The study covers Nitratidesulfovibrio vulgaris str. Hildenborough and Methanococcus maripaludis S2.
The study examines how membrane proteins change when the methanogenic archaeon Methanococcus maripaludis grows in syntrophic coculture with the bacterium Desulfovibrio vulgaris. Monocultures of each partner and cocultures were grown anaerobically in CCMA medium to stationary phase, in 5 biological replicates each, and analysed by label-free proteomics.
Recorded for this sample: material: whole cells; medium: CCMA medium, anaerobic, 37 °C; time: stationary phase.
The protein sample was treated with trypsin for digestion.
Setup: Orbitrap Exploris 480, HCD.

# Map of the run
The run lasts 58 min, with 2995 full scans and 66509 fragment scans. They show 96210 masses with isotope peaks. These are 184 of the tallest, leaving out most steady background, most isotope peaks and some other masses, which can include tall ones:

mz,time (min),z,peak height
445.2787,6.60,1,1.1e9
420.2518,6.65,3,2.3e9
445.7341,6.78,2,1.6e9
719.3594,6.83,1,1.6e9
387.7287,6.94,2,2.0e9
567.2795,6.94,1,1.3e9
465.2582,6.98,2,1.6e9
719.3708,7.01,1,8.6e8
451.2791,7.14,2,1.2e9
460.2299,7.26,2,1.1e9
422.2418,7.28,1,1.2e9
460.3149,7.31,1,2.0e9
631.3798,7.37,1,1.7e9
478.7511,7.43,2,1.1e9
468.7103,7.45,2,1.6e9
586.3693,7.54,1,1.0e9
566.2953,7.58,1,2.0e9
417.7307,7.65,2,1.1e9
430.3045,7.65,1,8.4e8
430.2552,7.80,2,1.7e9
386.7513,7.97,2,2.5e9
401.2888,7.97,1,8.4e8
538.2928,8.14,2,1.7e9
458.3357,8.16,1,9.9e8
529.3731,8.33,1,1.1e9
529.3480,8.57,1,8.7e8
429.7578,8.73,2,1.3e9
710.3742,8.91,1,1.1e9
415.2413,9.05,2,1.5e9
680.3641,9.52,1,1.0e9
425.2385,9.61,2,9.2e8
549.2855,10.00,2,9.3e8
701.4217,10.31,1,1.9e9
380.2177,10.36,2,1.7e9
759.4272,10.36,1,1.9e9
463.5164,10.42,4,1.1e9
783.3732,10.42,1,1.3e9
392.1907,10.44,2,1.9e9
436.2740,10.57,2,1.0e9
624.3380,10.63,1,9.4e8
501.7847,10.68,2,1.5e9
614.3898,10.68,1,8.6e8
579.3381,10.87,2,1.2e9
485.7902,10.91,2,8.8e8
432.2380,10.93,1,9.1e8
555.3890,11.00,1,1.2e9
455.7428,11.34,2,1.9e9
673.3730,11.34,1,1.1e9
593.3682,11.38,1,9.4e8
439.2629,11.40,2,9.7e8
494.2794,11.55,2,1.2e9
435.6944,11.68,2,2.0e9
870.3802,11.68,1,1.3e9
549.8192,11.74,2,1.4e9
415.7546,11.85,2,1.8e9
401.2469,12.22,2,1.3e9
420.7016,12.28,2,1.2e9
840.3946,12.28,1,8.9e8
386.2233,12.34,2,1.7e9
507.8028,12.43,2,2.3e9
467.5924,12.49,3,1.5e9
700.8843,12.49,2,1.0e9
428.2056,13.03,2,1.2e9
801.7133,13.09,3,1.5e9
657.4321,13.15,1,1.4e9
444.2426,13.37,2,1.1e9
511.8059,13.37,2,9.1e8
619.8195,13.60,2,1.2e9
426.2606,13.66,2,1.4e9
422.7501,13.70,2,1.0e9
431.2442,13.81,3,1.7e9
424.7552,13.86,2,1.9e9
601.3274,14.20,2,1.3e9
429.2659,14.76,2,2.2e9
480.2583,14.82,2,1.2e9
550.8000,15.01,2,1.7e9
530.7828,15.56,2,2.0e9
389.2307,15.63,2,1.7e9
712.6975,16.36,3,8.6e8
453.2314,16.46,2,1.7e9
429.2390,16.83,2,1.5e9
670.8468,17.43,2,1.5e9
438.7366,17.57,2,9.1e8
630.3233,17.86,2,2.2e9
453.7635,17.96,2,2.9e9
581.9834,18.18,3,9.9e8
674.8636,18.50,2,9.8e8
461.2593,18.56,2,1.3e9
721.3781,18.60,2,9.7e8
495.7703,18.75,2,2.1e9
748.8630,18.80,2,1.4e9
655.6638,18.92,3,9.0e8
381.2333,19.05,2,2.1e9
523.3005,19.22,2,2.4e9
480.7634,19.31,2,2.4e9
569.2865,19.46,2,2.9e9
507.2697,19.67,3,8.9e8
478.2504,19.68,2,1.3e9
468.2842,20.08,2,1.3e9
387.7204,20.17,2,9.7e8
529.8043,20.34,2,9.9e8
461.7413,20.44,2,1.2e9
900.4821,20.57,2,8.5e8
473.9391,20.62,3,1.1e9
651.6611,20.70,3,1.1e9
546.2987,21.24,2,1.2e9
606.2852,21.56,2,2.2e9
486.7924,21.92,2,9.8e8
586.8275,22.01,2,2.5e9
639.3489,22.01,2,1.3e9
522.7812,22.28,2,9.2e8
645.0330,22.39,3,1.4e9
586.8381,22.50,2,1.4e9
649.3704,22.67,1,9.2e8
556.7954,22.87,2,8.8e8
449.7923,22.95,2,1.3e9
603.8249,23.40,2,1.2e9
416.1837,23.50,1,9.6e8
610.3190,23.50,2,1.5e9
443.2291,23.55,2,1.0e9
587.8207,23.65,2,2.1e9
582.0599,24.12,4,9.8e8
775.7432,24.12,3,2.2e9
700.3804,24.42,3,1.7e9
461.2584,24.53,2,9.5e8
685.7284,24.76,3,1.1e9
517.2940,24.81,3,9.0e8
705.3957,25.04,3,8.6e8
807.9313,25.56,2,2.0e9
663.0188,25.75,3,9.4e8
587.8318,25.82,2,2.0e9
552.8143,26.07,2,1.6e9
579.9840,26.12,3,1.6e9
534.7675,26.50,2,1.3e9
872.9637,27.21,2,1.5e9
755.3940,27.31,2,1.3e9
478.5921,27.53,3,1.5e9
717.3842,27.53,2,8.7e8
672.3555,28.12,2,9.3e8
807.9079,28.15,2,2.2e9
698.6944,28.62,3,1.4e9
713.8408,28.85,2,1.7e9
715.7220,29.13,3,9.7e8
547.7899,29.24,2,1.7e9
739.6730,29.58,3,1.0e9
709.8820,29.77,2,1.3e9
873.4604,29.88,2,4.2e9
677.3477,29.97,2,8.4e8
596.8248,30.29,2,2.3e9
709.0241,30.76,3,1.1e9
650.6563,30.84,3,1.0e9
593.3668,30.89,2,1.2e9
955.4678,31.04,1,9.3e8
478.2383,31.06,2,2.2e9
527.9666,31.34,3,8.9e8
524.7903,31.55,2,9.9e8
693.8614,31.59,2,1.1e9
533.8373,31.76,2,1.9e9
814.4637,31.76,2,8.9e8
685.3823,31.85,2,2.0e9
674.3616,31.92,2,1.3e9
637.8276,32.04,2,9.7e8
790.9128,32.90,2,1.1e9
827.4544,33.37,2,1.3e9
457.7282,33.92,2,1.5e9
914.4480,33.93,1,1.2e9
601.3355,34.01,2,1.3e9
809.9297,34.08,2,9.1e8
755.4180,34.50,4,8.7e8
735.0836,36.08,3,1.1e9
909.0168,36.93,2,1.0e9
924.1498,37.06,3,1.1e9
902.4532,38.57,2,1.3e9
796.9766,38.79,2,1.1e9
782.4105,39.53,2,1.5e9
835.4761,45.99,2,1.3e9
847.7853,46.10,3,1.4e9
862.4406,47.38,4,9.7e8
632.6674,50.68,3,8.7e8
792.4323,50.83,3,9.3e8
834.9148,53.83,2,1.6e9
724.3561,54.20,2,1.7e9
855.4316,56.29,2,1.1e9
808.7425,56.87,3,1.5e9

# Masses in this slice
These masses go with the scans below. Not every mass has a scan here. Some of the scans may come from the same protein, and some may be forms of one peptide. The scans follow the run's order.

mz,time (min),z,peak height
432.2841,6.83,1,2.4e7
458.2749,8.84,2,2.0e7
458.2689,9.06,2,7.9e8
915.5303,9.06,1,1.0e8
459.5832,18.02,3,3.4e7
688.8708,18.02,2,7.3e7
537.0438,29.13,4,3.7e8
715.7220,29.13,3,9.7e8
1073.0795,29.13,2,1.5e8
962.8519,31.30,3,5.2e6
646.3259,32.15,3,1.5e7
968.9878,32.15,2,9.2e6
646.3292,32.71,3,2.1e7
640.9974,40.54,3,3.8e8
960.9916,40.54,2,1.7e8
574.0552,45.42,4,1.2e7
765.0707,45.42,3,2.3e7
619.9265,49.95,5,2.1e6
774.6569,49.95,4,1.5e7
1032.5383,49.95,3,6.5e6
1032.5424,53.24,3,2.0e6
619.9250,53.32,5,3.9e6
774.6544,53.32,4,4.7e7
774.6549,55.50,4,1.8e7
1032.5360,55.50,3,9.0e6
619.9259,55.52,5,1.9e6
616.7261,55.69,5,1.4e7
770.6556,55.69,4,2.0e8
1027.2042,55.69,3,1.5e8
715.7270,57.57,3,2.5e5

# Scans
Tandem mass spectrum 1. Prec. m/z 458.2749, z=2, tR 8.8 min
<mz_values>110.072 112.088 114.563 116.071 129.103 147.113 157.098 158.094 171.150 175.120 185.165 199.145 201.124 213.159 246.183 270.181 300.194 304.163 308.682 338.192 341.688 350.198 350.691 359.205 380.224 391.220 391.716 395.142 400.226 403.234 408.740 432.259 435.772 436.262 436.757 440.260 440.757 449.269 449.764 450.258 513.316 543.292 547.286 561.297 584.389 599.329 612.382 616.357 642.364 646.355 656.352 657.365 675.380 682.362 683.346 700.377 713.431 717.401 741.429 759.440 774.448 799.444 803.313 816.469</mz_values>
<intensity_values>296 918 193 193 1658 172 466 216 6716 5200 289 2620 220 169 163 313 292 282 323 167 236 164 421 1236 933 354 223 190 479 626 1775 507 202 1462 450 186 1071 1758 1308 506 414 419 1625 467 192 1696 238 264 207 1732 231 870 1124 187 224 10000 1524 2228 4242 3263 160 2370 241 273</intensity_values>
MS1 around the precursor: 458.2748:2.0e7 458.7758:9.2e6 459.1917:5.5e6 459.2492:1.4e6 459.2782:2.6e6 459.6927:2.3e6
Shortlist:
1) GVLVDKER, probability 85%
2) anything else, probability 15%
Labelled peaks:
mz,ion
175.12,y1
304.16,y2
432.26,y3
547.29,y4
646.36,y5
759.44,y6
380.22,y6^2+
157.10,b2
270.18,b3
158.09,y1-NH3
129.10,a2
112.09,R-NH3 immonium

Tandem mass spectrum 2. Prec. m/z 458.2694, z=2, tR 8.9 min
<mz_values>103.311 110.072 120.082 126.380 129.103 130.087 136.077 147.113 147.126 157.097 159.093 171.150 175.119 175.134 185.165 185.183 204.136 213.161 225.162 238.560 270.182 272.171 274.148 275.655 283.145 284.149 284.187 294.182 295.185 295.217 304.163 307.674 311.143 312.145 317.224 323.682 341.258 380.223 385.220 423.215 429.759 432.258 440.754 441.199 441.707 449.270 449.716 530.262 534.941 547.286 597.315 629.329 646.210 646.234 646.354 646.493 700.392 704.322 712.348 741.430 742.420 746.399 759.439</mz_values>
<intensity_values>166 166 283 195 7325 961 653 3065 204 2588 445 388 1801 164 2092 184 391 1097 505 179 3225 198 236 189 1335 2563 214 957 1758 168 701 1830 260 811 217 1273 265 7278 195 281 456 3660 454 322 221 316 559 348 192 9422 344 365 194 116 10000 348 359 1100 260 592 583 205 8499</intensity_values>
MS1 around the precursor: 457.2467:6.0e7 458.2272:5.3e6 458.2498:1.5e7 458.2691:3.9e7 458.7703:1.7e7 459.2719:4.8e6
The same precursor as scan 1 and at about the same time. Shared peaks include that scan's b3, y1, y2, y3, y4, y5, y6 and y6^2+.
Shortlist:
1) GVLVDKER, probability 98%
Labelled peaks:
mz,ion
175.12,y1
304.16,y2
432.26,y3
547.29,y4
274.15,y4^2+
646.35,y5
323.68,y5^2+
759.44,y6
380.22,y6^2+
429.76,y7^2+
157.10,b2
270.18,b3
530.26,y4-NH3
629.33,y5-NH3
741.43,y6-H2O
129.10,a2
185.17,internal VL-CO
213.16,internal VL

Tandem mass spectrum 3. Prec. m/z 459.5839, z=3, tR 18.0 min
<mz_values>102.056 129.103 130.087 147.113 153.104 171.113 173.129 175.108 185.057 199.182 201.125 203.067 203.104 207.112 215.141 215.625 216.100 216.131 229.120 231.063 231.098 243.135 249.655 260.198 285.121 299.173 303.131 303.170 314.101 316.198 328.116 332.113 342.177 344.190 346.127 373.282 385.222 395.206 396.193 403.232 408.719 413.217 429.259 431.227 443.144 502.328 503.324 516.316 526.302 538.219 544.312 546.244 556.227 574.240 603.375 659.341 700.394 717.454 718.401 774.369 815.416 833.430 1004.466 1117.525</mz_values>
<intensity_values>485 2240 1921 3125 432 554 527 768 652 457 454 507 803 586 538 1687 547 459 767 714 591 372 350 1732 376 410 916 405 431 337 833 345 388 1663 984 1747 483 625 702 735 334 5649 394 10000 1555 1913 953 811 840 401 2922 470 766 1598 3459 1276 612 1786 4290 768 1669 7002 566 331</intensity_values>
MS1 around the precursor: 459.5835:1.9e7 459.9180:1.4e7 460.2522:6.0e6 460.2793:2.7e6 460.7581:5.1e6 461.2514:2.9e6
Shortlist:
1) KSGASIDDTELIK, probability 99%
Labelled peaks:
mz,ion
147.11,y1
260.20,y2
373.28,y3
502.33,y4
603.38,y5
718.40,y6
833.43,y7
216.13,b2
344.19,b4
431.23,b5
544.31,b6
659.34,b7
774.37,b8
1004.47,b10
129.10,y1-H2O
130.09,y1-NH3
700.39,y6-H2O
815.42,y7-H2O
413.22,b5-H2O
207.11,b5-H2O^2+
526.30,b6-H2O
316.20,a4
403.23,a5
516.32,a6
173.13,internal SI-CO
201.13,internal SI
203.07,internal DD-CO
203.10,internal TE-CO
215.14,internal EL-CO
216.10,internal SGA
229.12,internal ID
231.06,internal DD
231.10,internal TE
243.14,internal EL
303.13,internal SGAS
314.10,internal DDT-H2O
328.12,internal DTE-H2O
332.11,internal DDT
346.13,internal DTE
102.06,E immonium

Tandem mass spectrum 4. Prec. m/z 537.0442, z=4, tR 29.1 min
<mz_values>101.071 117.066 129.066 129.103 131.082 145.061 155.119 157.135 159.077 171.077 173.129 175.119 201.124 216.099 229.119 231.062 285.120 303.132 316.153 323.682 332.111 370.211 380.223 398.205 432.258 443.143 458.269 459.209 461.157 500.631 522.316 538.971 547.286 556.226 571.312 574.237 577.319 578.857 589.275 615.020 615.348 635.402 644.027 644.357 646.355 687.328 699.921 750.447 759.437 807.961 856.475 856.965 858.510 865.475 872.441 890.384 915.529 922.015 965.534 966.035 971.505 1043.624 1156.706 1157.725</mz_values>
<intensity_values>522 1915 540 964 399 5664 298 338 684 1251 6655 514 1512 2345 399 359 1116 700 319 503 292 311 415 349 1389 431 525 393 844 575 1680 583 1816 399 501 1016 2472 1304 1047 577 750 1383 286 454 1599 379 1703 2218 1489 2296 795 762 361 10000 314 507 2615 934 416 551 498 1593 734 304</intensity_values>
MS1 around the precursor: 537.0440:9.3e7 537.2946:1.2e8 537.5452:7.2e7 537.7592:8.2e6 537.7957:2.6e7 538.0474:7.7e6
Against scan 1, this peptide measures about 1229.61 Da heavier. Recurring here: scan 1's y1, y3, y4, y5, y6 and y6^2+.
Shortlist:
1) SGASIDDTELIKGVLVDKER, probability 99%
Labelled peaks:
mz,ion
175.12,y1
432.26,y3
547.29,y4
646.36,y5
323.68,y5^2+
759.44,y6
380.22,y6^2+
858.51,y7
915.53,y8
458.27,y8^2+
1043.62,y9
522.32,y9^2+
1156.71,y10
578.86,y10^2+
635.40,y11^2+
699.92,y12^2+
750.45,y13^2+
500.63,y13^3+
807.96,y14^2+
538.97,y14^3+
865.48,y15^2+
577.32,y15^3+
922.02,y16^2+
615.02,y16^3+
965.53,y17^2+
644.03,y17^3+
145.06,b2
216.10,b3
303.13,b4
856.48,y15-H2O^2+
856.97,y15-NH3^2+
285.12,b4-H2O
398.21,b5-H2O
117.07,a2
101.07,internal GA-CO
129.07,internal GA
131.08,internal AS-CO
159.08,internal AS
173.13,internal SI-CO
201.12,internal SI
229.12,internal ID
231.06,internal DD
316.15,internal SID
332.11,internal DDT
459.21,internal DTEL
461.16,internal DDTE
644.36,y17^3+ iso1
966.04,y17^2+ iso1

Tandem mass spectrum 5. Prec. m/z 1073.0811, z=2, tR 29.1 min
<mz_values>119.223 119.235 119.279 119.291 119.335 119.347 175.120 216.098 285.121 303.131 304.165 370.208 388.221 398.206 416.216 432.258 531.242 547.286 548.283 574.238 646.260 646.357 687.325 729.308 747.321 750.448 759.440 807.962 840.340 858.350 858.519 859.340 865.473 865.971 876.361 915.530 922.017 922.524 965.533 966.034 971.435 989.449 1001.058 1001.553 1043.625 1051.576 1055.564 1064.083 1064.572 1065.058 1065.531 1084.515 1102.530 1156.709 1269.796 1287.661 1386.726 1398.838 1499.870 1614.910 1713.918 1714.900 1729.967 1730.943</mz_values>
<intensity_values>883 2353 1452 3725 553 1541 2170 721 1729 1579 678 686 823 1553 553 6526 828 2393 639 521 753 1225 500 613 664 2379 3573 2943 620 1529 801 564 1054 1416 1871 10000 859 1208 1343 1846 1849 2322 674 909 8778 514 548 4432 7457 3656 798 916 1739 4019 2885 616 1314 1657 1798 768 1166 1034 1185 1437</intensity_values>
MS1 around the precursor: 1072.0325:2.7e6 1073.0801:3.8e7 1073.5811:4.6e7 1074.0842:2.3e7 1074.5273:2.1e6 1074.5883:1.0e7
Same neutral mass as scan 4, at another charge and at about the same time. Shared peaks include scan 4's y8, y9, y10, y13^2+, y14^2+, y15^2+, y16^2+ and y17^2+.
Shortlist:
1) SGASIDDTELIKGVLVDKER, probability 99%
Labelled peaks:
mz,ion
175.12,y1
304.17,y2
432.26,y3
547.29,y4
646.36,y5
759.44,y6
858.52,y7
915.53,y8
1043.63,y9
1156.71,y10
1269.80,y11
1398.84,y12
1499.87,y13
750.45,y13^2+
1614.91,y14
807.96,y14^2+
865.47,y15^2+
922.02,y16^2+
965.53,y17^2+
1001.06,y18^2+
216.10,b3
303.13,b4
416.22,b5
531.24,b6
747.32,b8
876.36,b9
989.45,b10
1102.53,b11
1287.66,b13
1386.73,b14
1713.92,b17
285.12,b4-H2O
398.21,b5-H2O
729.31,b8-H2O
858.35,b9-H2O
971.44,b10-H2O
1084.52,b11-H2O
388.22,a5
1064.08,parent-H2O^2+
1064.57,parent-NH3^2+
865.97,y15^2+ iso1
922.52,y16^2+ iso1
966.03,y17^2+ iso1
1001.55,y18^2+ iso1

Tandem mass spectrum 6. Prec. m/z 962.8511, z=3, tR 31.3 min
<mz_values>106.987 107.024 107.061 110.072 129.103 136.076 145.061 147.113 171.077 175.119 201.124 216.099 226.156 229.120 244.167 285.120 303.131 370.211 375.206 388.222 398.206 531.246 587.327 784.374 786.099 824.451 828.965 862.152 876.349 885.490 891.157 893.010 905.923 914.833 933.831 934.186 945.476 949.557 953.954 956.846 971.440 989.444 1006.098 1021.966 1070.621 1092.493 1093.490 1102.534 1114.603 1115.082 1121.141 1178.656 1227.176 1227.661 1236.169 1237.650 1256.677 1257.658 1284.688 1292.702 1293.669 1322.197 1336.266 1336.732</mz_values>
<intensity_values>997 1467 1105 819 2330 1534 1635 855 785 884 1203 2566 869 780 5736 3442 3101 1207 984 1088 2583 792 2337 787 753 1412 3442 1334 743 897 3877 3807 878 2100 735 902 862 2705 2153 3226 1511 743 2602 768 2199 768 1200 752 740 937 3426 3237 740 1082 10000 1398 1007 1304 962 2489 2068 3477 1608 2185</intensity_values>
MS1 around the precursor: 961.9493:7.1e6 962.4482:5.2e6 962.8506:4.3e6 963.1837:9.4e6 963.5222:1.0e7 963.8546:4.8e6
Compared with scan 4, this peptide measures about 741.38 Da heavier. Recurring here: scan 4's b2, b3 and b4. Shifted by that mass, divided by the ion's charge: scan 4's y8^2+ to 828.97 (y15^2+ here), y9^2+ to 893.01 (y16^2+ here), y10^2+ to 949.56 (y17^2+ here), y11^2+ to 1006.10 (y18^2+ here), y12^2+ to 1070.62 (y19^2+ here).
Shortlist:
1) SGASIDDTELIKGVLVDKERVSAQMPK, probability 99%
Labelled peaks:
mz,ion
147.11,y1
244.17,y2
375.21,y3
587.33,y10^2+
828.97,y15^2+
893.01,y16^2+
949.56,y17^2+
1006.10,y18^2+
1070.62,y19^2+
1121.14,y20^2+
1178.66,y21^2+
1236.17,y22^2+
1292.70,y23^2+
891.16,y24^3+
914.83,y25^3+
145.06,b2
216.10,b3
303.13,b4
531.25,b6
876.35,b9
989.44,b10
1102.53,b11
1256.68,b24^2+
1322.20,b25^2+
129.10,y1-H2O
226.16,y2-H2O
1227.18,y22-H2O^2+
1227.66,y22-NH3^2+
285.12,b4-H2O
398.21,b5-H2O
971.44,b10-H2O
956.85,parent-H2O^3+
201.12,internal SI
229.12,internal ID

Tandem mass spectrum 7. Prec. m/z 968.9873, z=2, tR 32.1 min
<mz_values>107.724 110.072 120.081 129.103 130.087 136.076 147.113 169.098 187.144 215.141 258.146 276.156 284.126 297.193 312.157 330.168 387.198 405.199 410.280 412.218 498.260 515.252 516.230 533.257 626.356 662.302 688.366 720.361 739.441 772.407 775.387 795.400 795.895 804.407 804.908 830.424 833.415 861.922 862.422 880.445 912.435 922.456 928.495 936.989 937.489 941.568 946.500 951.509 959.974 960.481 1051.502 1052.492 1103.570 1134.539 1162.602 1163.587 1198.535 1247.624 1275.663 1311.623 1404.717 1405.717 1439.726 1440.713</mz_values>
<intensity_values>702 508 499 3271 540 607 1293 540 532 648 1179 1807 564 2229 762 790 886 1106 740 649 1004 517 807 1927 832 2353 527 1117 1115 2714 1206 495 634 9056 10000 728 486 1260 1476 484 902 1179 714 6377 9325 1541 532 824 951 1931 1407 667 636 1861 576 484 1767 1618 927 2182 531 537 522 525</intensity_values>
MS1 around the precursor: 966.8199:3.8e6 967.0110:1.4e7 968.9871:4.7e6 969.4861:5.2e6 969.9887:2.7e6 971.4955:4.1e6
Shortlist:
1) ITDPAKLM[+15.9949]EFIEQEEK, probability 99%
Labelled peaks:
mz,ion
147.11,y1
276.16,y2
405.20,y3
533.26,y4
662.30,y5
775.39,y6
922.46,y7
1051.50,y8
1198.54,y9
1311.62,y10
1439.73,y11
720.36,y11^2+
804.41,y13^2+
861.92,y14^2+
912.44,y15^2+
215.14,b2
330.17,b3
498.26,b5
626.36,b6
739.44,b7
1275.66,b11
1404.72,b12
129.10,y1-H2O
130.09,y1-NH3
258.15,y2-H2O
515.25,y4-H2O
516.23,y4-NH3
1134.54,y9-CH4SO
1247.62,y10-CH4SO
688.37,y11-CH4SO^2+
772.41,y13-CH4SO^2+
795.40,y13-H2O^2+
795.90,y13-NH3^2+
880.45,y15-CH4SO^2+
312.16,b3-H2O
187.14,a2
936.99,parent-CH4SO^2+
959.97,parent-H2O^2+
960.48,parent-NH3^2+
169.10,internal PA
284.13,internal DPA
297.19,internal PAK
410.28,internal PAKL
412.22,internal DPAK
120.08,F immonium
804.91,y13^2+ iso1
862.42,y14^2+ iso1
937.49,parent-CH4SO^2+ iso1
1405.72,b12 iso1

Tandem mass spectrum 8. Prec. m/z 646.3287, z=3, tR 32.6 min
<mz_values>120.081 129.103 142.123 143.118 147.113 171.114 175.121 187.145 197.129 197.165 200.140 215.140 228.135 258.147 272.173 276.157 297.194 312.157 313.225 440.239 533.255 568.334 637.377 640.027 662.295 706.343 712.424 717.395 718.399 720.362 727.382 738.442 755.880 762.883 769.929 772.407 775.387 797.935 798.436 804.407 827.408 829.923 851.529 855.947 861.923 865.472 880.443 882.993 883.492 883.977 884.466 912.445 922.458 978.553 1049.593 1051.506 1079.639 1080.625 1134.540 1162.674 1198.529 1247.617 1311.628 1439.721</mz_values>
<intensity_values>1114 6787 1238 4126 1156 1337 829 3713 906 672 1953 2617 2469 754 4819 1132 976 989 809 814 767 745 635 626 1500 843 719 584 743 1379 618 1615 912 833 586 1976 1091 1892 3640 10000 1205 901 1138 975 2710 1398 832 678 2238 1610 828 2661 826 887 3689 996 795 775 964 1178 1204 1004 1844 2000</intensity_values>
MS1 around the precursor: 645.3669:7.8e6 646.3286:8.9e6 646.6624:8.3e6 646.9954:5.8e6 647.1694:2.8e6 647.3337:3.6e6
The same neutral mass as scan 7, in a different charge state. Shared peaks include scan 7's y8, y9, y10, y11, y11^2+, y13^2+, y14^2+ and y15^2+.
Shortlist:
1) ITDPAKLM[+15.9949]EFIEQEEK, probability 99%
Labelled peaks:
mz,ion
147.11,y1
276.16,y2
533.26,y4
662.30,y5
775.39,y6
922.46,y7
1051.51,y8
1198.53,y9
1311.63,y10
1439.72,y11
720.36,y11^2+
755.88,y12^2+
804.41,y13^2+
861.92,y14^2+
912.45,y15^2+
215.14,b2
129.10,y1-H2O
258.15,y2-H2O
1134.54,y9-CH4SO
1247.62,y10-CH4SO
772.41,y13-CH4SO^2+
829.92,y14-CH4SO^2+
880.44,y15-CH4SO^2+
197.13,b2-H2O
312.16,b3-H2O
187.15,a2
297.19,internal PAK
120.08,F immonium
Probable co-eluting peptide: KIALFLESLEK [z=2] - b3 313.23, y6 718.40, y7 865.47, y8 978.55, y9 1049.59, y10 1162.67

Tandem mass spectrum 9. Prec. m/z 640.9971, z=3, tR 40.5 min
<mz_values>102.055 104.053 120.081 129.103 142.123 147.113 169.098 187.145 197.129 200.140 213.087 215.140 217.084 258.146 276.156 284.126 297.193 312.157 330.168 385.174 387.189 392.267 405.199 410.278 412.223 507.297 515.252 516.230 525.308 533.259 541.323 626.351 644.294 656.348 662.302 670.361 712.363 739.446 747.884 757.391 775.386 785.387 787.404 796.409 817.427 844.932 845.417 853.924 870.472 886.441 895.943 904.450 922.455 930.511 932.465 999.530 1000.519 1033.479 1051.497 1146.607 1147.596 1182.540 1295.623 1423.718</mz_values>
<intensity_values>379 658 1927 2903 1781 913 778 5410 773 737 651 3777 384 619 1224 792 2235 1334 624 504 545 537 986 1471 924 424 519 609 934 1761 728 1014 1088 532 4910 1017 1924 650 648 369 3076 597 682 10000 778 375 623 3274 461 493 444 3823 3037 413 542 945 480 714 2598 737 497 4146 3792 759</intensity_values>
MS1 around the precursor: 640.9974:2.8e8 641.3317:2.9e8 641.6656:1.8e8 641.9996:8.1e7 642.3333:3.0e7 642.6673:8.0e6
Compared with scan 7, the neutral mass is about 15.99 Da lighter. Recurring here: that scan's y1, y2, y3, y4, y5, y6, y7 and y8. Moved by the same mass, divided by the ion's charge: scan 7's y9 to 1182.54, y10 to 1295.62, y11 to 1423.72, y11^2+ to 712.36, y13^2+ to 796.41.
Shortlist:
1) ITDPAKLMEFIEQEEK, probability 99%
Labelled peaks:
mz,ion
147.11,y1
276.16,y2
405.20,y3
533.26,y4
662.30,y5
775.39,y6
922.46,y7
1051.50,y8
1182.54,y9
1295.62,y10
1423.72,y11
712.36,y11^2+
747.88,y12^2+
796.41,y13^2+
853.92,y14^2+
904.45,y15^2+
215.14,b2
330.17,b3
626.35,b6
739.45,b7
870.47,b8
999.53,b9
129.10,y1-H2O
258.15,y2-H2O
387.19,y3-H2O
515.25,y4-H2O
516.23,y4-NH3
644.29,y5-H2O
1033.48,y8-H2O
787.40,y13-H2O^2+
845.42,y14-NH3^2+
197.13,b2-H2O
312.16,b3-H2O
187.15,a2
169.10,internal PA
200.14,internal AK
213.09,internal DP
217.08,internal TD
284.13,internal DPA
297.19,internal PAK
385.17,internal TDPA
410.28,internal PAKL
412.22,internal DPAK
670.36,internal PAKLME
102.06,E immonium
104.05,M immonium
120.08,F immonium

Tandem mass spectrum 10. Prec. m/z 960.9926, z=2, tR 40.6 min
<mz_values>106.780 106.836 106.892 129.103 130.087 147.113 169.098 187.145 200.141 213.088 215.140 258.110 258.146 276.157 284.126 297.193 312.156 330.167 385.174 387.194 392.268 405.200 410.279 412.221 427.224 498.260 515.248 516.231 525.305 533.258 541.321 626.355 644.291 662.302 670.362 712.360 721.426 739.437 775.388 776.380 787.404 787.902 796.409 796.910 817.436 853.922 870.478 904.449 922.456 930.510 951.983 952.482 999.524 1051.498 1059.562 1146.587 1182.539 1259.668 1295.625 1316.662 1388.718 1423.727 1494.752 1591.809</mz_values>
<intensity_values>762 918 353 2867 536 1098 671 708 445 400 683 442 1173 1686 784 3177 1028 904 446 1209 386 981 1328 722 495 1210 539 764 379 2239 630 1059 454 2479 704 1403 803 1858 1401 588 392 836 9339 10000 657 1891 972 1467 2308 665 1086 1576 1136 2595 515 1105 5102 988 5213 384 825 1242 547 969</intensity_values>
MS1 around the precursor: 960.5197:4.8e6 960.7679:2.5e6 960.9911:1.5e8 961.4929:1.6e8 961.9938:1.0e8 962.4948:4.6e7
Same neutral mass as scan 9, at another charge and at about the same time. Recurring here: scan 9's y8, y9, y10, y11, y11^2+, y13^2+, y14^2+ and y15^2+.
Shortlist:
1) ITDPAKLMEFIEQEEK, probability 99%
Labelled peaks:
mz,ion
147.11,y1
276.16,y2
405.20,y3
533.26,y4
662.30,y5
775.39,y6
922.46,y7
1051.50,y8
1182.54,y9
1295.63,y10
1423.73,y11
712.36,y11^2+
1494.75,y12
1591.81,y13
796.41,y13^2+
853.92,y14^2+
904.45,y15^2+
215.14,b2
330.17,b3
427.22,b4
498.26,b5
626.36,b6
739.44,b7
870.48,b8
999.52,b9
1146.59,b10
1259.67,b11
1388.72,b12
129.10,y1-H2O
130.09,y1-NH3
258.15,y2-H2O
515.25,y4-H2O
516.23,y4-NH3
644.29,y5-H2O
787.40,y13-H2O^2+
787.90,y13-NH3^2+
312.16,b3-H2O
721.43,b7-H2O
187.15,a2
951.98,parent-H2O^2+
952.48,parent-NH3^2+
169.10,internal PA
200.14,internal AK
213.09,internal DP
258.11,internal EQ
284.13,internal DPA
297.19,internal PAK
385.17,internal TDPA
410.28,internal PAKL
412.22,internal DPAK
541.32,internal PAKLM
670.36,internal PAKLME
796.91,y13^2+ iso1

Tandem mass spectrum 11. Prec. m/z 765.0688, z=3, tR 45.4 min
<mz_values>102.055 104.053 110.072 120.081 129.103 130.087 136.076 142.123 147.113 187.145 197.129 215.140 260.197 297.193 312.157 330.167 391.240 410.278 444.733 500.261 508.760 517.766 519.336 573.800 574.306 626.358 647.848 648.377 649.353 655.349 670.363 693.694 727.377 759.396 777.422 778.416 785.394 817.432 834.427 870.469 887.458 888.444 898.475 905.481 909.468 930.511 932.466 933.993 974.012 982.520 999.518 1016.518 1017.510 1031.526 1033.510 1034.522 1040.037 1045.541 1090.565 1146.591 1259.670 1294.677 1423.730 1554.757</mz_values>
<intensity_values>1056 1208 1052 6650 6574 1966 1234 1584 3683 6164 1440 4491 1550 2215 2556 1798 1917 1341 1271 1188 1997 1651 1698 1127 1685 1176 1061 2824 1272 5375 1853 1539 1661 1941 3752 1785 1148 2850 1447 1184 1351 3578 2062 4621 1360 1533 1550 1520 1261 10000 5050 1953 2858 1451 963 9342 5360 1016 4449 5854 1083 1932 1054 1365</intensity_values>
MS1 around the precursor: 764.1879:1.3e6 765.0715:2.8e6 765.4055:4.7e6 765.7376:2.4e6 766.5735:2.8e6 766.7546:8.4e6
Relative to scan 10, the neutral mass is about 372.21 Da heavier. Shared peaks include scan 10's b2, b3, b6, b8, b9, b10, b11 and y1. Moved by the same mass: scan 10's y2 to 648.38 (y5 here), y3 to 777.42 (y6 here), y4 to 905.48 (y7 here), y5 to 1034.52 (y8 here), y7 to 1294.68 (y10 here).
Shortlist:
1) ITDPAKLMEFIEQEEKMLK, probability 99%
Labelled peaks:
mz,ion
147.11,y1
260.20,y2
391.24,y3
519.34,y4
648.38,y5
777.42,y6
905.48,y7
1034.52,y8
517.77,y8^2+
574.31,y9^2+
1294.68,y10
647.85,y10^2+
1423.73,y11
1554.76,y12
834.43,y13^2+
898.48,y14^2+
933.99,y15^2+
982.52,y16^2+
655.35,y16^3+
1040.04,y17^2+
693.69,y17^3+
1090.57,y18^2+
727.38,y18^3+
215.14,b2
330.17,b3
626.36,b6
870.47,b8
999.52,b9
500.26,b9^2+
1146.59,b10
573.80,b10^2+
1259.67,b11
1017.51,b17^2+
129.10,y1-H2O
130.09,y1-NH3
888.44,y7-NH3
444.73,y7-NH3^2+
1016.52,y8-H2O
508.76,y8-H2O^2+
974.01,y16-NH3^2+
1031.53,y17-NH3^2+
197.13,b2-H2O
312.16,b3-H2O
187.15,a2
759.40,parent-NH3^3+
297.19,internal PAK
410.28,internal PAKL
670.36,internal PAKLME
102.06,E immonium
104.05,M immonium
120.08,F immonium

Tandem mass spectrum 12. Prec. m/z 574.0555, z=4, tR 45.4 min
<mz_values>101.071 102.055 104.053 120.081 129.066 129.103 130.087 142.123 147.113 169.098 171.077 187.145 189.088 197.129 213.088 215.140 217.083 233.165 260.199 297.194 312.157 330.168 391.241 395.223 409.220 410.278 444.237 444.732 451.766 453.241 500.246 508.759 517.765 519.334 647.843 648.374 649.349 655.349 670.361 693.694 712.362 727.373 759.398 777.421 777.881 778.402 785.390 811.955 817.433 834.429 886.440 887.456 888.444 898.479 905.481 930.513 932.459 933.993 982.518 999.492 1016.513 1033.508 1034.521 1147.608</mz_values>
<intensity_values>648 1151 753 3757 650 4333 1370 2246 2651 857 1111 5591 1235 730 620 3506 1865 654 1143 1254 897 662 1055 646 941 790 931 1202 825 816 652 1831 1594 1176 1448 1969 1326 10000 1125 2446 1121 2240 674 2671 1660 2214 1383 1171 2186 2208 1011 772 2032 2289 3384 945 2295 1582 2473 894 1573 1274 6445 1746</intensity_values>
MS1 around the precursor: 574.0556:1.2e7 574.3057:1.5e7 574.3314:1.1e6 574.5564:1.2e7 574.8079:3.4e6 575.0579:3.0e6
The same neutral mass as scan 11, in a different charge state and at about the same time. The peaks in common include scan 11's y10^2+, y13^2+, y14^2+, y15^2+, y16^2+, y16^3+, y17^3+ and y18^3+.
Shortlist:
1) ITDPAKLMEFIEQEEKMLK, probability 99%
Labelled peaks:
mz,ion
147.11,y1
260.20,y2
391.24,y3
519.33,y4
648.37,y5
777.42,y6
905.48,y7
453.24,y7^2+
1034.52,y8
517.77,y8^2+
1147.61,y9
647.84,y10^2+
712.36,y11^2+
777.88,y12^2+
834.43,y13^2+
898.48,y14^2+
933.99,y15^2+
982.52,y16^2+
655.35,y16^3+
693.69,y17^3+
727.37,y18^3+
215.14,b2
330.17,b3
129.10,y1-H2O
130.09,y1-NH3
888.44,y7-NH3
444.24,y7-H2O^2+
444.73,y7-NH3^2+
1016.51,y8-H2O
508.76,y8-H2O^2+
197.13,b2-H2O
312.16,b3-H2O
187.15,a2
169.10,internal PA
189.09,internal TD-CO
213.09,internal DP
217.08,internal TD
297.19,internal PAK
410.28,internal PAKL
670.36,internal PAKLME
101.07,Q immonium
102.06,E immonium
104.05,M immonium
120.08,F immonium

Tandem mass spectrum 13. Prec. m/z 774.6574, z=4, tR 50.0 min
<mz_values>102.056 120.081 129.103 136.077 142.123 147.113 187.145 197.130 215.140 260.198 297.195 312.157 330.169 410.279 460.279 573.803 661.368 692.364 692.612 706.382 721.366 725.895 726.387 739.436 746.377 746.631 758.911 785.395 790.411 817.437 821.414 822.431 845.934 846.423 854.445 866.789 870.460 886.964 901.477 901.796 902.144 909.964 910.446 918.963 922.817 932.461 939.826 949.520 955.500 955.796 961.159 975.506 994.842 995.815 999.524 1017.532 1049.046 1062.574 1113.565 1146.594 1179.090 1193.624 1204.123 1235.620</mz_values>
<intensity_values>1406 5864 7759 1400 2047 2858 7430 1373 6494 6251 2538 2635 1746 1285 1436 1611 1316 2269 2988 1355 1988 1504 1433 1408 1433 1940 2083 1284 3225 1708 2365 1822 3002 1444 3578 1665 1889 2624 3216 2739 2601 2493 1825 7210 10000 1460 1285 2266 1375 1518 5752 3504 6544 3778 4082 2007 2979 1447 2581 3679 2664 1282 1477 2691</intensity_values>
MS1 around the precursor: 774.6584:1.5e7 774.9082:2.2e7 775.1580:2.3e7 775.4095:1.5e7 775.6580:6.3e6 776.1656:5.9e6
Relative to scan 7, the neutral mass is about 1158.64 Da heavier. Shared peaks include scan 7's b2, b3, b7 and y1.
Shortlist:
1) ITDPAKLMEFIEQEEKMLKDM[+15.9949]VAEIK, probability 99%
Labelled peaks:
mz,ion
147.11,y1
260.20,y2
460.28,y4
706.38,y6
821.41,y7
949.52,y8
1193.62,y10
661.37,y11^2+
725.90,y12^2+
790.41,y13^2+
854.45,y14^2+
918.96,y15^2+
975.51,y16^2+
1049.05,y17^2+
1113.57,y18^2+
1179.09,y19^2+
1235.62,y20^2+
866.79,y21^3+
922.82,y23^3+
692.36,y23^4+
961.16,y24^3+
994.84,y25^3+
215.14,b2
330.17,b3
739.44,b7
999.52,b9
1146.59,b10
573.80,b10^2+
846.42,b21^3+
129.10,y1-H2O
845.93,y14-NH3^2+
886.96,y15-CH4SO^2+
909.96,y15-H2O^2+
910.45,y15-NH3^2+
197.13,b2-H2O
312.16,b3-H2O
187.15,a2
297.20,internal PAK
410.28,internal PAKL
102.06,E immonium
120.08,F immonium
692.61,y23^4+ iso1

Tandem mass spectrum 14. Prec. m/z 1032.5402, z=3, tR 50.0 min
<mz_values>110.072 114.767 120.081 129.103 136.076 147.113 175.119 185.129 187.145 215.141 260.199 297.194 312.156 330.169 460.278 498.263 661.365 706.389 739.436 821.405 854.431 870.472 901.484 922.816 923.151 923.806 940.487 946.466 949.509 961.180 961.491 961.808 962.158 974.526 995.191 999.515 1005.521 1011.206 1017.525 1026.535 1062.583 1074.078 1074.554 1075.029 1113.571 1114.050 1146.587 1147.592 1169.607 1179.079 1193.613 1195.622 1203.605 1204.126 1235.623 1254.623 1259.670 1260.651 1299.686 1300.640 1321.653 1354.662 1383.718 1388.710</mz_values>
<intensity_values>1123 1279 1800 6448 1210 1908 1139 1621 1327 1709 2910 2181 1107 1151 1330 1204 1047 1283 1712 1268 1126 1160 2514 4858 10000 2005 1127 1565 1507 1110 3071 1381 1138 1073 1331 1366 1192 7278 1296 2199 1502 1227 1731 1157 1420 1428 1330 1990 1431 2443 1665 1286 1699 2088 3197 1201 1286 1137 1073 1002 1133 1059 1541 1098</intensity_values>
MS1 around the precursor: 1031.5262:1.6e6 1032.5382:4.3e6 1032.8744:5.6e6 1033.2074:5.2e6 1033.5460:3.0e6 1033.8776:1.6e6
Same neutral mass as scan 13, in a different charge state and at about the same time. The peaks in common include that scan's y8, y10, y11^2+, y14^2+, y18^2+, y19^2+, y20^2+ and y23^3+.
Shortlist:
1) ITDPAKLMEFIEQEEKMLKDM[+15.9949]VAEIK, probability 99%
Labelled peaks:
mz,ion
147.11,y1
260.20,y2
460.28,y4
706.39,y6
821.41,y7
949.51,y8
1062.58,y9
1193.61,y10
661.37,y11^2+
854.43,y14^2+
1113.57,y18^2+
1179.08,y19^2+
1235.62,y20^2+
1299.69,y21^2+
1383.72,y23^2+
922.82,y23^3+
215.14,b2
330.17,b3
498.26,b5
739.44,b7
870.47,b8
999.52,b9
1146.59,b10
1259.67,b11
1388.71,b12
1195.62,b20^2+
129.10,y1-H2O
312.16,b3-H2O
187.15,a2
1011.21,parent-CH4SO^3+
1026.54,parent-H2O^3+
297.19,internal PAK
120.08,F immonium
923.15,y23^3+ iso1

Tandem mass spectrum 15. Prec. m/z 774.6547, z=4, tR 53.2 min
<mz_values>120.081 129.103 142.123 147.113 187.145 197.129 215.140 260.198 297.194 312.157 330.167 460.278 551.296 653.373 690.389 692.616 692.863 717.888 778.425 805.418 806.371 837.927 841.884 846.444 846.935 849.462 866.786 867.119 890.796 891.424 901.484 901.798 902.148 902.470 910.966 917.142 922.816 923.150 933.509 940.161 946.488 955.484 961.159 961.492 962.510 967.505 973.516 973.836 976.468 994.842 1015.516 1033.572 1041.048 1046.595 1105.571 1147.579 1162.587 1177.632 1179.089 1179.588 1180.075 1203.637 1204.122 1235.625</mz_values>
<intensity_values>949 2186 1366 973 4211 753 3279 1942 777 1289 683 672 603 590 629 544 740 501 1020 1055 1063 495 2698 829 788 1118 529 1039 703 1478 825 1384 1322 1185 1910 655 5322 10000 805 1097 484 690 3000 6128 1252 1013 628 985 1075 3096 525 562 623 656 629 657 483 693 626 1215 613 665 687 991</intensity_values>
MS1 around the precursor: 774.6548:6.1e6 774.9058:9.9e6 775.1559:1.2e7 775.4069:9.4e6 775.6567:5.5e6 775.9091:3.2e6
The same neutral mass as scan 14, in a different charge state, but 3 min later. A modification may sit on another residue here, which would move the fragments between the two sites. Recurring here: that scan's b2, b3, y1, y2, y4, y19^2+, y20^2+ and y23^3+.
Shortlist:
1) ITDPAKLM[+15.9949]EFIEQEEKMLKDMVAEIK, probability 99%
Labelled peaks:
mz,ion
147.11,y1
260.20,y2
460.28,y4
690.39,y6
805.42,y7
933.51,y8
1046.60,y9
1177.63,y10
653.37,y11^2+
717.89,y12^2+
846.44,y14^2+
910.97,y15^2+
967.51,y16^2+
1041.05,y17^2+
1105.57,y18^2+
1179.09,y19^2+
1235.63,y20^2+
866.79,y21^3+
922.82,y23^3+
961.16,y24^3+
994.84,y25^3+
215.14,b2
330.17,b3
1015.52,b9
1162.59,b10
129.10,y1-H2O
837.93,y14-NH3^2+
197.13,b2-H2O
312.16,b3-H2O
187.15,a2
297.19,internal PAK
120.08,F immonium
867.12,y21^3+ iso1
923.15,y23^3+ iso1
961.49,y24^3+ iso1
1179.59,y19^2+ iso1

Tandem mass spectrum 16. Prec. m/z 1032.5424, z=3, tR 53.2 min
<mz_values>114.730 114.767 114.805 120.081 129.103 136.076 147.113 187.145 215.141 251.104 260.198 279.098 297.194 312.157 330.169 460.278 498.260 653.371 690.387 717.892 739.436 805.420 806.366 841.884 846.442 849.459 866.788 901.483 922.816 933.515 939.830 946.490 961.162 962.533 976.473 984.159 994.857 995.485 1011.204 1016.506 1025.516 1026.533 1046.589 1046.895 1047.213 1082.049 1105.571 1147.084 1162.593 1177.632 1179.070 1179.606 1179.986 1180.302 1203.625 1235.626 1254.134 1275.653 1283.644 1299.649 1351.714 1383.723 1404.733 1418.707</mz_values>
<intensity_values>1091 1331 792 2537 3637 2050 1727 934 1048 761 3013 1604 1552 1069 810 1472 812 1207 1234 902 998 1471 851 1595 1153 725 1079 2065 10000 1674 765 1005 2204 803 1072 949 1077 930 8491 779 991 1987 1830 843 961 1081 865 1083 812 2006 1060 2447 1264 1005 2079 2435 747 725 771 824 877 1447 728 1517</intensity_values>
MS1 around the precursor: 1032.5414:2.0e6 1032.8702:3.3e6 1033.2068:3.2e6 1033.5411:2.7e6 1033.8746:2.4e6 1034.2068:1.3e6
Same neutral mass as scan 13, at another charge, but 3 min later. A modification may sit on another residue here, which would move the fragments between the two sites. Recurring here: scan 13's b7, y1, y2, y4, y19^2+, y20^2+, y23^3+ and y24^3+.
Shortlist:
1) ITDPAKLM[+15.9949]EFIEQEEKMLKDMVAEIK, probability 90%
Labelled peaks:
mz,ion
147.11,y1
260.20,y2
460.28,y4
690.39,y6
805.42,y7
933.52,y8
1046.59,y9
1177.63,y10
653.37,y11^2+
717.89,y12^2+
846.44,y14^2+
1105.57,y18^2+
1179.07,y19^2+
1235.63,y20^2+
1299.65,y21^2+
1383.72,y23^2+
922.82,y23^3+
961.16,y24^3+
215.14,b2
330.17,b3
498.26,b5
739.44,b7
1162.59,b10
1275.65,b11
1404.73,b12
1025.52,b17^2+
1082.05,b18^2+
1203.63,b20^2+
1418.71,b24^2+
129.10,y1-H2O
1147.08,y19-CH4SO^2+
1351.71,y23-CH4SO^2+
312.16,b3-H2O
1016.51,b17-H2O^2+
187.15,a2
1011.20,parent-CH4SO^3+
1026.53,parent-H2O^3+
297.19,internal PAK
120.08,F immonium

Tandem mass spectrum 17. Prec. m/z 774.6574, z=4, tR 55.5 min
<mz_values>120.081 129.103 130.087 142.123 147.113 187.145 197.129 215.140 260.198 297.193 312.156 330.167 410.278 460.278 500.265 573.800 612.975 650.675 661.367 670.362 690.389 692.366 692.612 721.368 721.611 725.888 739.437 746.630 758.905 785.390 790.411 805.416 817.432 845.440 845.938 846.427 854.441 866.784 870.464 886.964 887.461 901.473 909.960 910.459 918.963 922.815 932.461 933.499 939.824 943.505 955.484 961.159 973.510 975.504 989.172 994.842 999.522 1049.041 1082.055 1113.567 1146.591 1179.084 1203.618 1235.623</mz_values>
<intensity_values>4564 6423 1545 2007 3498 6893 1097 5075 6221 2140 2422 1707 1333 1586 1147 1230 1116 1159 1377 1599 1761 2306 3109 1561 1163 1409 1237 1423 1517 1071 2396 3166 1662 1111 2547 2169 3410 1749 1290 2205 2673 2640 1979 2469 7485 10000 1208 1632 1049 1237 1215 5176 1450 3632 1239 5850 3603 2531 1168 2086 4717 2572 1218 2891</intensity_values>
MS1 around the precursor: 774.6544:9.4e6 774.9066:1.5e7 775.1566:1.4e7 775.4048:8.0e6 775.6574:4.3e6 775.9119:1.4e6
The same precursor as scan 13, but 6 min later. A modification may sit on another residue here, which would move the fragments between the two sites. Shared peaks include that scan's y18^2+, y19^2+, y20^2+, y21^3+, y23^3+, y23^4+, y24^3+ and y25^3+.
Shortlist:
1) ITDPAKLMEFIEQEEKM[+15.9949]LKDMVAEIK, probability 99%
Labelled peaks:
mz,ion
147.11,y1
260.20,y2
460.28,y4
690.39,y6
805.42,y7
661.37,y11^2+
725.89,y12^2+
790.41,y13^2+
854.44,y14^2+
918.96,y15^2+
612.98,y15^3+
975.50,y16^2+
650.68,y16^3+
1049.04,y17^2+
1113.57,y18^2+
1179.08,y19^2+
1235.62,y20^2+
866.78,y21^3+
922.82,y23^3+
692.37,y23^4+
961.16,y24^3+
994.84,y25^3+
215.14,b2
330.17,b3
739.44,b7
999.52,b9
500.27,b9^2+
1146.59,b10
573.80,b10^2+
846.43,b21^3+
129.10,y1-H2O
130.09,y1-NH3
845.44,y14-H2O^2+
886.96,y15-CH4SO^2+
909.96,y15-H2O^2+
943.51,y16-CH4SO^2+
1203.62,y20-CH4SO^2+
197.13,b2-H2O
312.16,b3-H2O
187.15,a2
297.19,internal PAK
410.28,internal PAKL
670.36,internal PAKLME
120.08,F immonium
692.61,y23^4+ iso1
887.46,y15-CH4SO^2+ iso1
910.46,y15-H2O^2+ iso1

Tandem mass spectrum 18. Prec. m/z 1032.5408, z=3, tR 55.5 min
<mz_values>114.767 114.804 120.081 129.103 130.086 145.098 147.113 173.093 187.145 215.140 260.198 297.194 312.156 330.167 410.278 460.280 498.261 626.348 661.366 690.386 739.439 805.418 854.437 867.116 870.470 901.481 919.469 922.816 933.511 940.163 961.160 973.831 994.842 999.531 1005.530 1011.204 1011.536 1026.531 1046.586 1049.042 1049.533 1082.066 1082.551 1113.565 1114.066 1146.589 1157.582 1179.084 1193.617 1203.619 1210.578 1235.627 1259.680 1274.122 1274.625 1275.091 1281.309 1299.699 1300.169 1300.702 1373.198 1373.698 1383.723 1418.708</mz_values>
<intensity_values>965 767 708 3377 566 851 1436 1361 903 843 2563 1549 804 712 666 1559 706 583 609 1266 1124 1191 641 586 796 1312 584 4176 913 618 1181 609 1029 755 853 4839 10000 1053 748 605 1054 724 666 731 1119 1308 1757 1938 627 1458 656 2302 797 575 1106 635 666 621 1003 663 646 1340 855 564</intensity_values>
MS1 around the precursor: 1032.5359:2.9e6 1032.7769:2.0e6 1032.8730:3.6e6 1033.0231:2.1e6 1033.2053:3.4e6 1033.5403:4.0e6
Same neutral mass as scan 13, at another charge, but 6 min later. A modification may sit on another residue here, which would move the fragments between the two sites. The peaks in common include scan 13's y14^2+, y17^2+, y18^2+, y19^2+, y20^2+, y23^3+, y24^3+ and y25^3+.
Shortlist:
1) ITDPAKLMEFIEQEEKM[+15.9949]LKDMVAEIK, probability 99%
Labelled peaks:
mz,ion
147.11,y1
260.20,y2
460.28,y4
690.39,y6
805.42,y7
933.51,y8
1046.59,y9
1193.62,y10
661.37,y11^2+
854.44,y14^2+
1049.04,y17^2+
1113.57,y18^2+
1179.08,y19^2+
1235.63,y20^2+
1383.72,y23^2+
922.82,y23^3+
961.16,y24^3+
994.84,y25^3+
215.14,b2
330.17,b3
498.26,b5
626.35,b6
739.44,b7
870.47,b8
999.53,b9
1146.59,b10
1259.68,b11
1203.62,b20^2+
1418.71,b24^2+
129.10,y1-H2O
130.09,y1-NH3
312.16,b3-H2O
187.15,a2
1011.20,parent-CH4SO^3+
1026.53,parent-H2O^3+
297.19,internal PAK
410.28,internal PAKL
120.08,F immonium
1011.54,parent-CH4SO^3+ iso1
1114.07,y18^2+ iso1

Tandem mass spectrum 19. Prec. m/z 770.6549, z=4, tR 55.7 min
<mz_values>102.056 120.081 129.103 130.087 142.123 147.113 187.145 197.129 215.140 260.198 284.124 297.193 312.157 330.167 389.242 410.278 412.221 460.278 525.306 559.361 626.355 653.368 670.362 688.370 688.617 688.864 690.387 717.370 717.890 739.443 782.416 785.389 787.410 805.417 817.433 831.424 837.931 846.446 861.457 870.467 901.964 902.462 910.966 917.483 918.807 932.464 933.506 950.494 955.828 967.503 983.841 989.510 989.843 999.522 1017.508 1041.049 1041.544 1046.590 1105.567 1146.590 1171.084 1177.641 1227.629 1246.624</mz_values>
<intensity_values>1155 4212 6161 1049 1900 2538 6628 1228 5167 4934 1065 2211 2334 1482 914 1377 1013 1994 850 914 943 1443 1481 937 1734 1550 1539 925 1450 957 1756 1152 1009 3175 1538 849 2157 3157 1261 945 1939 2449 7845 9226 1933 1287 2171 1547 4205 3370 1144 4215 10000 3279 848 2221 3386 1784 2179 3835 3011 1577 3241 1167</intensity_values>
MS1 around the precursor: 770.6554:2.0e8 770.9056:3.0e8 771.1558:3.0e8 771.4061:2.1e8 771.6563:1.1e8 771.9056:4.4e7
Compared with scan 15, this peptide measures about 16.00 Da lighter. Recurring here: scan 15's y10, y11^2+, y12^2+, y14^2+, y15^2+, y16^2+, y17^2+ and y18^2+. Shifted by that mass, divided by the ion's charge: that scan's b9 to 999.52, b10 to 1146.59, y19^2+ to 1171.08, y20^2+ to 1227.63, y21^3+ to 861.46.
Shortlist:
1) ITDPAKLMEFIEQEEKMLKDMVAEIK, probability 99%
Labelled peaks:
mz,ion
147.11,y1
260.20,y2
389.24,y3
460.28,y4
690.39,y6
805.42,y7
933.51,y8
1046.59,y9
1177.64,y10
653.37,y11^2+
717.89,y12^2+
782.42,y13^2+
846.45,y14^2+
910.97,y15^2+
967.50,y16^2+
1041.05,y17^2+
1105.57,y18^2+
1171.08,y19^2+
1227.63,y20^2+
861.46,y21^3+
917.48,y23^3+
955.83,y24^3+
989.51,y25^3+
215.14,b2
330.17,b3
626.36,b6
739.44,b7
999.52,b9
1146.59,b10
1017.51,b17^2+
129.10,y1-H2O
130.09,y1-NH3
787.41,y7-H2O
837.93,y14-NH3^2+
901.96,y15-H2O^2+
902.46,y15-NH3^2+
197.13,b2-H2O
312.16,b3-H2O
187.15,a2
284.12,internal DPA
297.19,internal PAK
410.28,internal PAKL
412.22,internal DPAK
670.36,internal PAKLME
102.06,E immonium
120.08,F immonium
989.84,y25^3+ iso1
1041.54,y17^2+ iso1

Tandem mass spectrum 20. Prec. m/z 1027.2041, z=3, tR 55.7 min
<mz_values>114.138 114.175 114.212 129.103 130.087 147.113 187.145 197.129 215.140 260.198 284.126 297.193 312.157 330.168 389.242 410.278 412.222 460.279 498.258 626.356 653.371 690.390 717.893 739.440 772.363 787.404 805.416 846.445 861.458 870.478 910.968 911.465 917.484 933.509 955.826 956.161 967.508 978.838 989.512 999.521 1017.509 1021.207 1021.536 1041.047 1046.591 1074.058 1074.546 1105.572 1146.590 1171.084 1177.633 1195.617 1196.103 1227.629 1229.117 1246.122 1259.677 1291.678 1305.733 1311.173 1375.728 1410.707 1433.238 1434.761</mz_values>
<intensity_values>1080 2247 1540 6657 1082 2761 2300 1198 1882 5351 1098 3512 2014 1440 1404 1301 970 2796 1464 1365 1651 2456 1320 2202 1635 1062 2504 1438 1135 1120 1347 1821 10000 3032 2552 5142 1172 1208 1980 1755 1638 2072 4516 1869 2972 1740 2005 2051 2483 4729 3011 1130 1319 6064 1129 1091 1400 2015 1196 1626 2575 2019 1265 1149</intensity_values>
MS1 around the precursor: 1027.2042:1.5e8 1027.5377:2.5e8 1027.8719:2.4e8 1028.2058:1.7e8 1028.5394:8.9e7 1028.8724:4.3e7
The same neutral mass as scan 19, in a different charge state and at about the same time. Recurring here: scan 19's y16^2+, y17^2+, y18^2+, y19^2+, y20^2+, y23^3+, y24^3+ and y25^3+.
Shortlist:
1) ITDPAKLMEFIEQEEKMLKDMVAEIK, probability 99%
Labelled peaks:
mz,ion
147.11,y1
260.20,y2
389.24,y3
460.28,y4
690.39,y6
805.42,y7
933.51,y8
1046.59,y9
1177.63,y10
1305.73,y11
653.37,y11^2+
1434.76,y12
717.89,y12^2+
846.45,y14^2+
910.97,y15^2+
967.51,y16^2+
1041.05,y17^2+
1105.57,y18^2+
1171.08,y19^2+
1227.63,y20^2+
1291.68,y21^2+
1375.73,y23^2+
917.48,y23^3+
1433.24,y24^2+
955.83,y24^3+
989.51,y25^3+
215.14,b2
330.17,b3
498.26,b5
626.36,b6
739.44,b7
870.48,b8
999.52,b9
1146.59,b10
1259.68,b11
1017.51,b17^2+
1074.06,b18^2+
1195.62,b20^2+
1410.71,b24^2+
129.10,y1-H2O
130.09,y1-NH3
787.40,y7-H2O
197.13,b2-H2O
312.16,b3-H2O
187.15,a2
1021.21,parent-H2O^3+
1021.54,parent-NH3^3+
284.13,internal DPA
297.19,internal PAK
410.28,internal PAKL
412.22,internal DPAK
911.47,y15^2+ iso1
956.16,y24^3+ iso1

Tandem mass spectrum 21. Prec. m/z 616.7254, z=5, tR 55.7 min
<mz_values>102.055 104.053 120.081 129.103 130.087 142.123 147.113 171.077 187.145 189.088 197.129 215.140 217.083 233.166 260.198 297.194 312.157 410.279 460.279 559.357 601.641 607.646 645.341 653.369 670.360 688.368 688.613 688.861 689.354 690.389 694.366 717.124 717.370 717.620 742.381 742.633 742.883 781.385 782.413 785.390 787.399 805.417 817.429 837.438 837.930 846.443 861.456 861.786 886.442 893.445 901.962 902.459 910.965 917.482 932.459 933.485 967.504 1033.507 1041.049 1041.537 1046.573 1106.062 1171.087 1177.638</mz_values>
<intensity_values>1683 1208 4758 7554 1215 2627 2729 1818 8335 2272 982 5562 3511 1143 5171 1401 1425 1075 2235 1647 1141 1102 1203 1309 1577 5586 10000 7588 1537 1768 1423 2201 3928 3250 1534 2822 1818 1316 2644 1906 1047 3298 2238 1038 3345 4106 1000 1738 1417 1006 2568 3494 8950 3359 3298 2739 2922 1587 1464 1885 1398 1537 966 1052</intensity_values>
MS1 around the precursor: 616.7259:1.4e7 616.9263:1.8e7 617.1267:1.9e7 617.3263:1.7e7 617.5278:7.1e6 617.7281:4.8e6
Same neutral mass as scan 19, at another charge and at about the same time. Recurring here: that scan's y13^2+, y14^2+, y15^2+, y16^2+, y17^2+, y19^2+, y21^3+ and y23^3+.
Shortlist:
1) ITDPAKLMEFIEQEEKMLKDMVAEIK, probability 99%
Labelled peaks:
mz,ion
147.11,y1
260.20,y2
460.28,y4
690.39,y6
805.42,y7
1177.64,y10
653.37,y11^2+
782.41,y13^2+
846.44,y14^2+
910.97,y15^2+
607.65,y15^3+
967.50,y16^2+
645.34,y16^3+
1041.05,y17^2+
694.37,y17^3+
1171.09,y19^2+
861.46,y21^3+
917.48,y23^3+
215.14,b2
129.10,y1-H2O
130.09,y1-NH3
787.40,y7-H2O
837.44,y14-H2O^2+
837.93,y14-NH3^2+
901.96,y15-H2O^2+
902.46,y15-NH3^2+
197.13,b2-H2O
312.16,b3-H2O
187.15,a2
189.09,internal TD-CO
217.08,internal TD
297.19,internal PAK
410.28,internal PAKL
670.36,internal PAKLME
102.06,E immonium
104.05,M immonium
120.08,F immonium
861.79,y21^3+ iso1

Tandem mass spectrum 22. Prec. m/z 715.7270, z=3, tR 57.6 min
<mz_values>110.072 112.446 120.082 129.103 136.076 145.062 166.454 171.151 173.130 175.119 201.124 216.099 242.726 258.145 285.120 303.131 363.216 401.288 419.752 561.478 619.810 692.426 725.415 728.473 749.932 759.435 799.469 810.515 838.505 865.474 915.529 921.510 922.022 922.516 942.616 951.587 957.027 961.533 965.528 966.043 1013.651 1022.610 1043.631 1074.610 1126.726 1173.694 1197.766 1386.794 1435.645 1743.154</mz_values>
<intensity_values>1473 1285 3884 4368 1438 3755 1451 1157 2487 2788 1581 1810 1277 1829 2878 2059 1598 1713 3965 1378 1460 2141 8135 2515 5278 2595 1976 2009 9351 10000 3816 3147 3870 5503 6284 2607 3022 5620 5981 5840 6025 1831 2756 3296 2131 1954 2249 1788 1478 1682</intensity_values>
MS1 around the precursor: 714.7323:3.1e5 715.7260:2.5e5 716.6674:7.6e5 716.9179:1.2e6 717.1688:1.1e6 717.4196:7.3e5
The same neutral mass as scan 4, in a different charge state, but 28 min later. The peaks in common include scan 4's b4, y1, y6, y8, y9, y15^2+, y16^2+ and y17^2+.
Shortlist:
1) SGASIDDTELIKGVLVDKER, probability 90%
Labelled peaks:
mz,ion
175.12,y1
759.44,y6
915.53,y8
1043.63,y9
865.47,y15^2+
922.02,y16^2+
965.53,y17^2+
145.06,b2
216.10,b3
303.13,b4
921.51,b18^2+
957.03,y17-NH3^2+
285.12,b4-H2O
922.52,y16^2+ iso1
Probable co-eluting peptide: MQRPLVIIAEDVDGEALATLVVNKLR [z=4] - b6 725.42, b7 838.51, y8 942.62, b8 951.59, y9 1013.65, y11 1197.77

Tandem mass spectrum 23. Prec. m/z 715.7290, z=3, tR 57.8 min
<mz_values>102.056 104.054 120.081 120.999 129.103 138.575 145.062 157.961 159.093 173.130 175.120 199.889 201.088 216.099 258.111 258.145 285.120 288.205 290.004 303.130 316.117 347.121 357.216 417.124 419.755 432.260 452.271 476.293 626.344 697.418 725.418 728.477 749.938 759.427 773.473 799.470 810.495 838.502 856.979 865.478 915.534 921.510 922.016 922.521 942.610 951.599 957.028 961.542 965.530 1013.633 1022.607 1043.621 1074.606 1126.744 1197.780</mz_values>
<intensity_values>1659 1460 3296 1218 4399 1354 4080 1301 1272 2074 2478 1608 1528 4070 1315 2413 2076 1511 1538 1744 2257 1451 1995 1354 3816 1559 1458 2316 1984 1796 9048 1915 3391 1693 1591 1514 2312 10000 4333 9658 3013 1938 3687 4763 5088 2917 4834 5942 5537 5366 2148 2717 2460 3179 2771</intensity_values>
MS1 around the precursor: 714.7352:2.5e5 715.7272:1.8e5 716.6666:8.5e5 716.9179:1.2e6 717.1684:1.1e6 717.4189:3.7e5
Same precursor as scan 22 and at about the same time. The peaks in common include that scan's b18^2+, y1, y6, y8, y9, y15^2+, y16^2+ and y17^2+.
Shortlist:
1) SGASIDDTELIKGVLVDKER, probability 90%
Labelled peaks:
mz,ion
175.12,y1
432.26,y3
759.43,y6
915.53,y8
1043.62,y9
865.48,y15^2+
922.02,y16^2+
965.53,y17^2+
145.06,b2
216.10,b3
303.13,b4
921.51,b18^2+
856.98,y15-NH3^2+
957.03,y17-NH3^2+
285.12,b4-H2O
102.06,E immonium
922.52,y16^2+ iso1
Probable co-eluting peptide: MQRPLVIIAEDVDGEALATLVVNKLR [z=4] - y2 288.21, b5 626.34, b6 725.42, b7 838.50, y8 942.61, y10 1126.74, y11 1197.78

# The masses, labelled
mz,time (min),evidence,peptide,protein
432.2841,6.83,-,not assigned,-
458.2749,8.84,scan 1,GVLVDKER,groL
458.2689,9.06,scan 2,GVLVDKER,groL
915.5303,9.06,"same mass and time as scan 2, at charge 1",GVLVDKER,groL
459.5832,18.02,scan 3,KSGASIDDTELIK,groL
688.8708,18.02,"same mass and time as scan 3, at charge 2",KSGASIDDTELIK,groL
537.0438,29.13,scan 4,SGASIDDTELIKGVLVDKER,groL
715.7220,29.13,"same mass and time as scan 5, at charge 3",SGASIDDTELIKGVLVDKER,groL
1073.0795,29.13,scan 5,SGASIDDTELIKGVLVDKER,groL
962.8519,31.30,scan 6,SGASIDDTELIKGVLVDKERVSAQMPK,groL
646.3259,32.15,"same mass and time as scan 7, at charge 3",ITDPAKLM[+15.9949]EFIEQEEK,groL
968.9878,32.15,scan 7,ITDPAKLM[+15.9949]EFIEQEEK,groL
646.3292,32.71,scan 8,ITDPAKLM[+15.9949]EFIEQEEK,groL
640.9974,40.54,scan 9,ITDPAKLMEFIEQEEK,groL
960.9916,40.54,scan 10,ITDPAKLMEFIEQEEK,groL
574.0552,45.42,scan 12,ITDPAKLMEFIEQEEKMLK,groL
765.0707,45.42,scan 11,ITDPAKLMEFIEQEEKMLK,groL
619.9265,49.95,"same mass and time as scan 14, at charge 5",ITDPAKLMEFIEQEEKMLKDM[+15.9949]VAEIK,groL
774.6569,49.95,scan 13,ITDPAKLMEFIEQEEKMLKDM[+15.9949]VAEIK,groL
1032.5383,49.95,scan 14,ITDPAKLMEFIEQEEKMLKDM[+15.9949]VAEIK,groL
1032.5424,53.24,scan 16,ITDPAKLM[+15.9949]EFIEQEEKMLKDMVAEIK,groL
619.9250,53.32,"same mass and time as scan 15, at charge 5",ITDPAKLM[+15.9949]EFIEQEEKMLKDMVAEIK,groL
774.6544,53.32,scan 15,ITDPAKLM[+15.9949]EFIEQEEKMLKDMVAEIK,groL
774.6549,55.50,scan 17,ITDPAKLMEFIEQEEKM[+15.9949]LKDMVAEIK,groL
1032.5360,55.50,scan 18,ITDPAKLMEFIEQEEKM[+15.9949]LKDMVAEIK,groL
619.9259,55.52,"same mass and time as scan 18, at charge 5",ITDPAKLMEFIEQEEKM[+15.9949]LKDMVAEIK,groL
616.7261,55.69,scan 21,ITDPAKLMEFIEQEEKMLKDMVAEIK,groL
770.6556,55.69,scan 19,ITDPAKLMEFIEQEEKMLKDMVAEIK,groL
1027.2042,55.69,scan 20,ITDPAKLMEFIEQEEKMLKDMVAEIK,groL
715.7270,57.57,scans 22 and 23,SGASIDDTELIKGVLVDKER,groL

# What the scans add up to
- Scans 1, 2, 3, 4, 5, 6, 7, 8, 9, 10, 11, 12, 13, 14, 15, 16, 17, 18, 19, 20, 21, 22 and 23: 7 peptides of Thermosome subunit (groL, A0A2L1CBG1, Methanococcus maripaludis). These scans cover residues 198-225 and 252-277 of its 543 residues.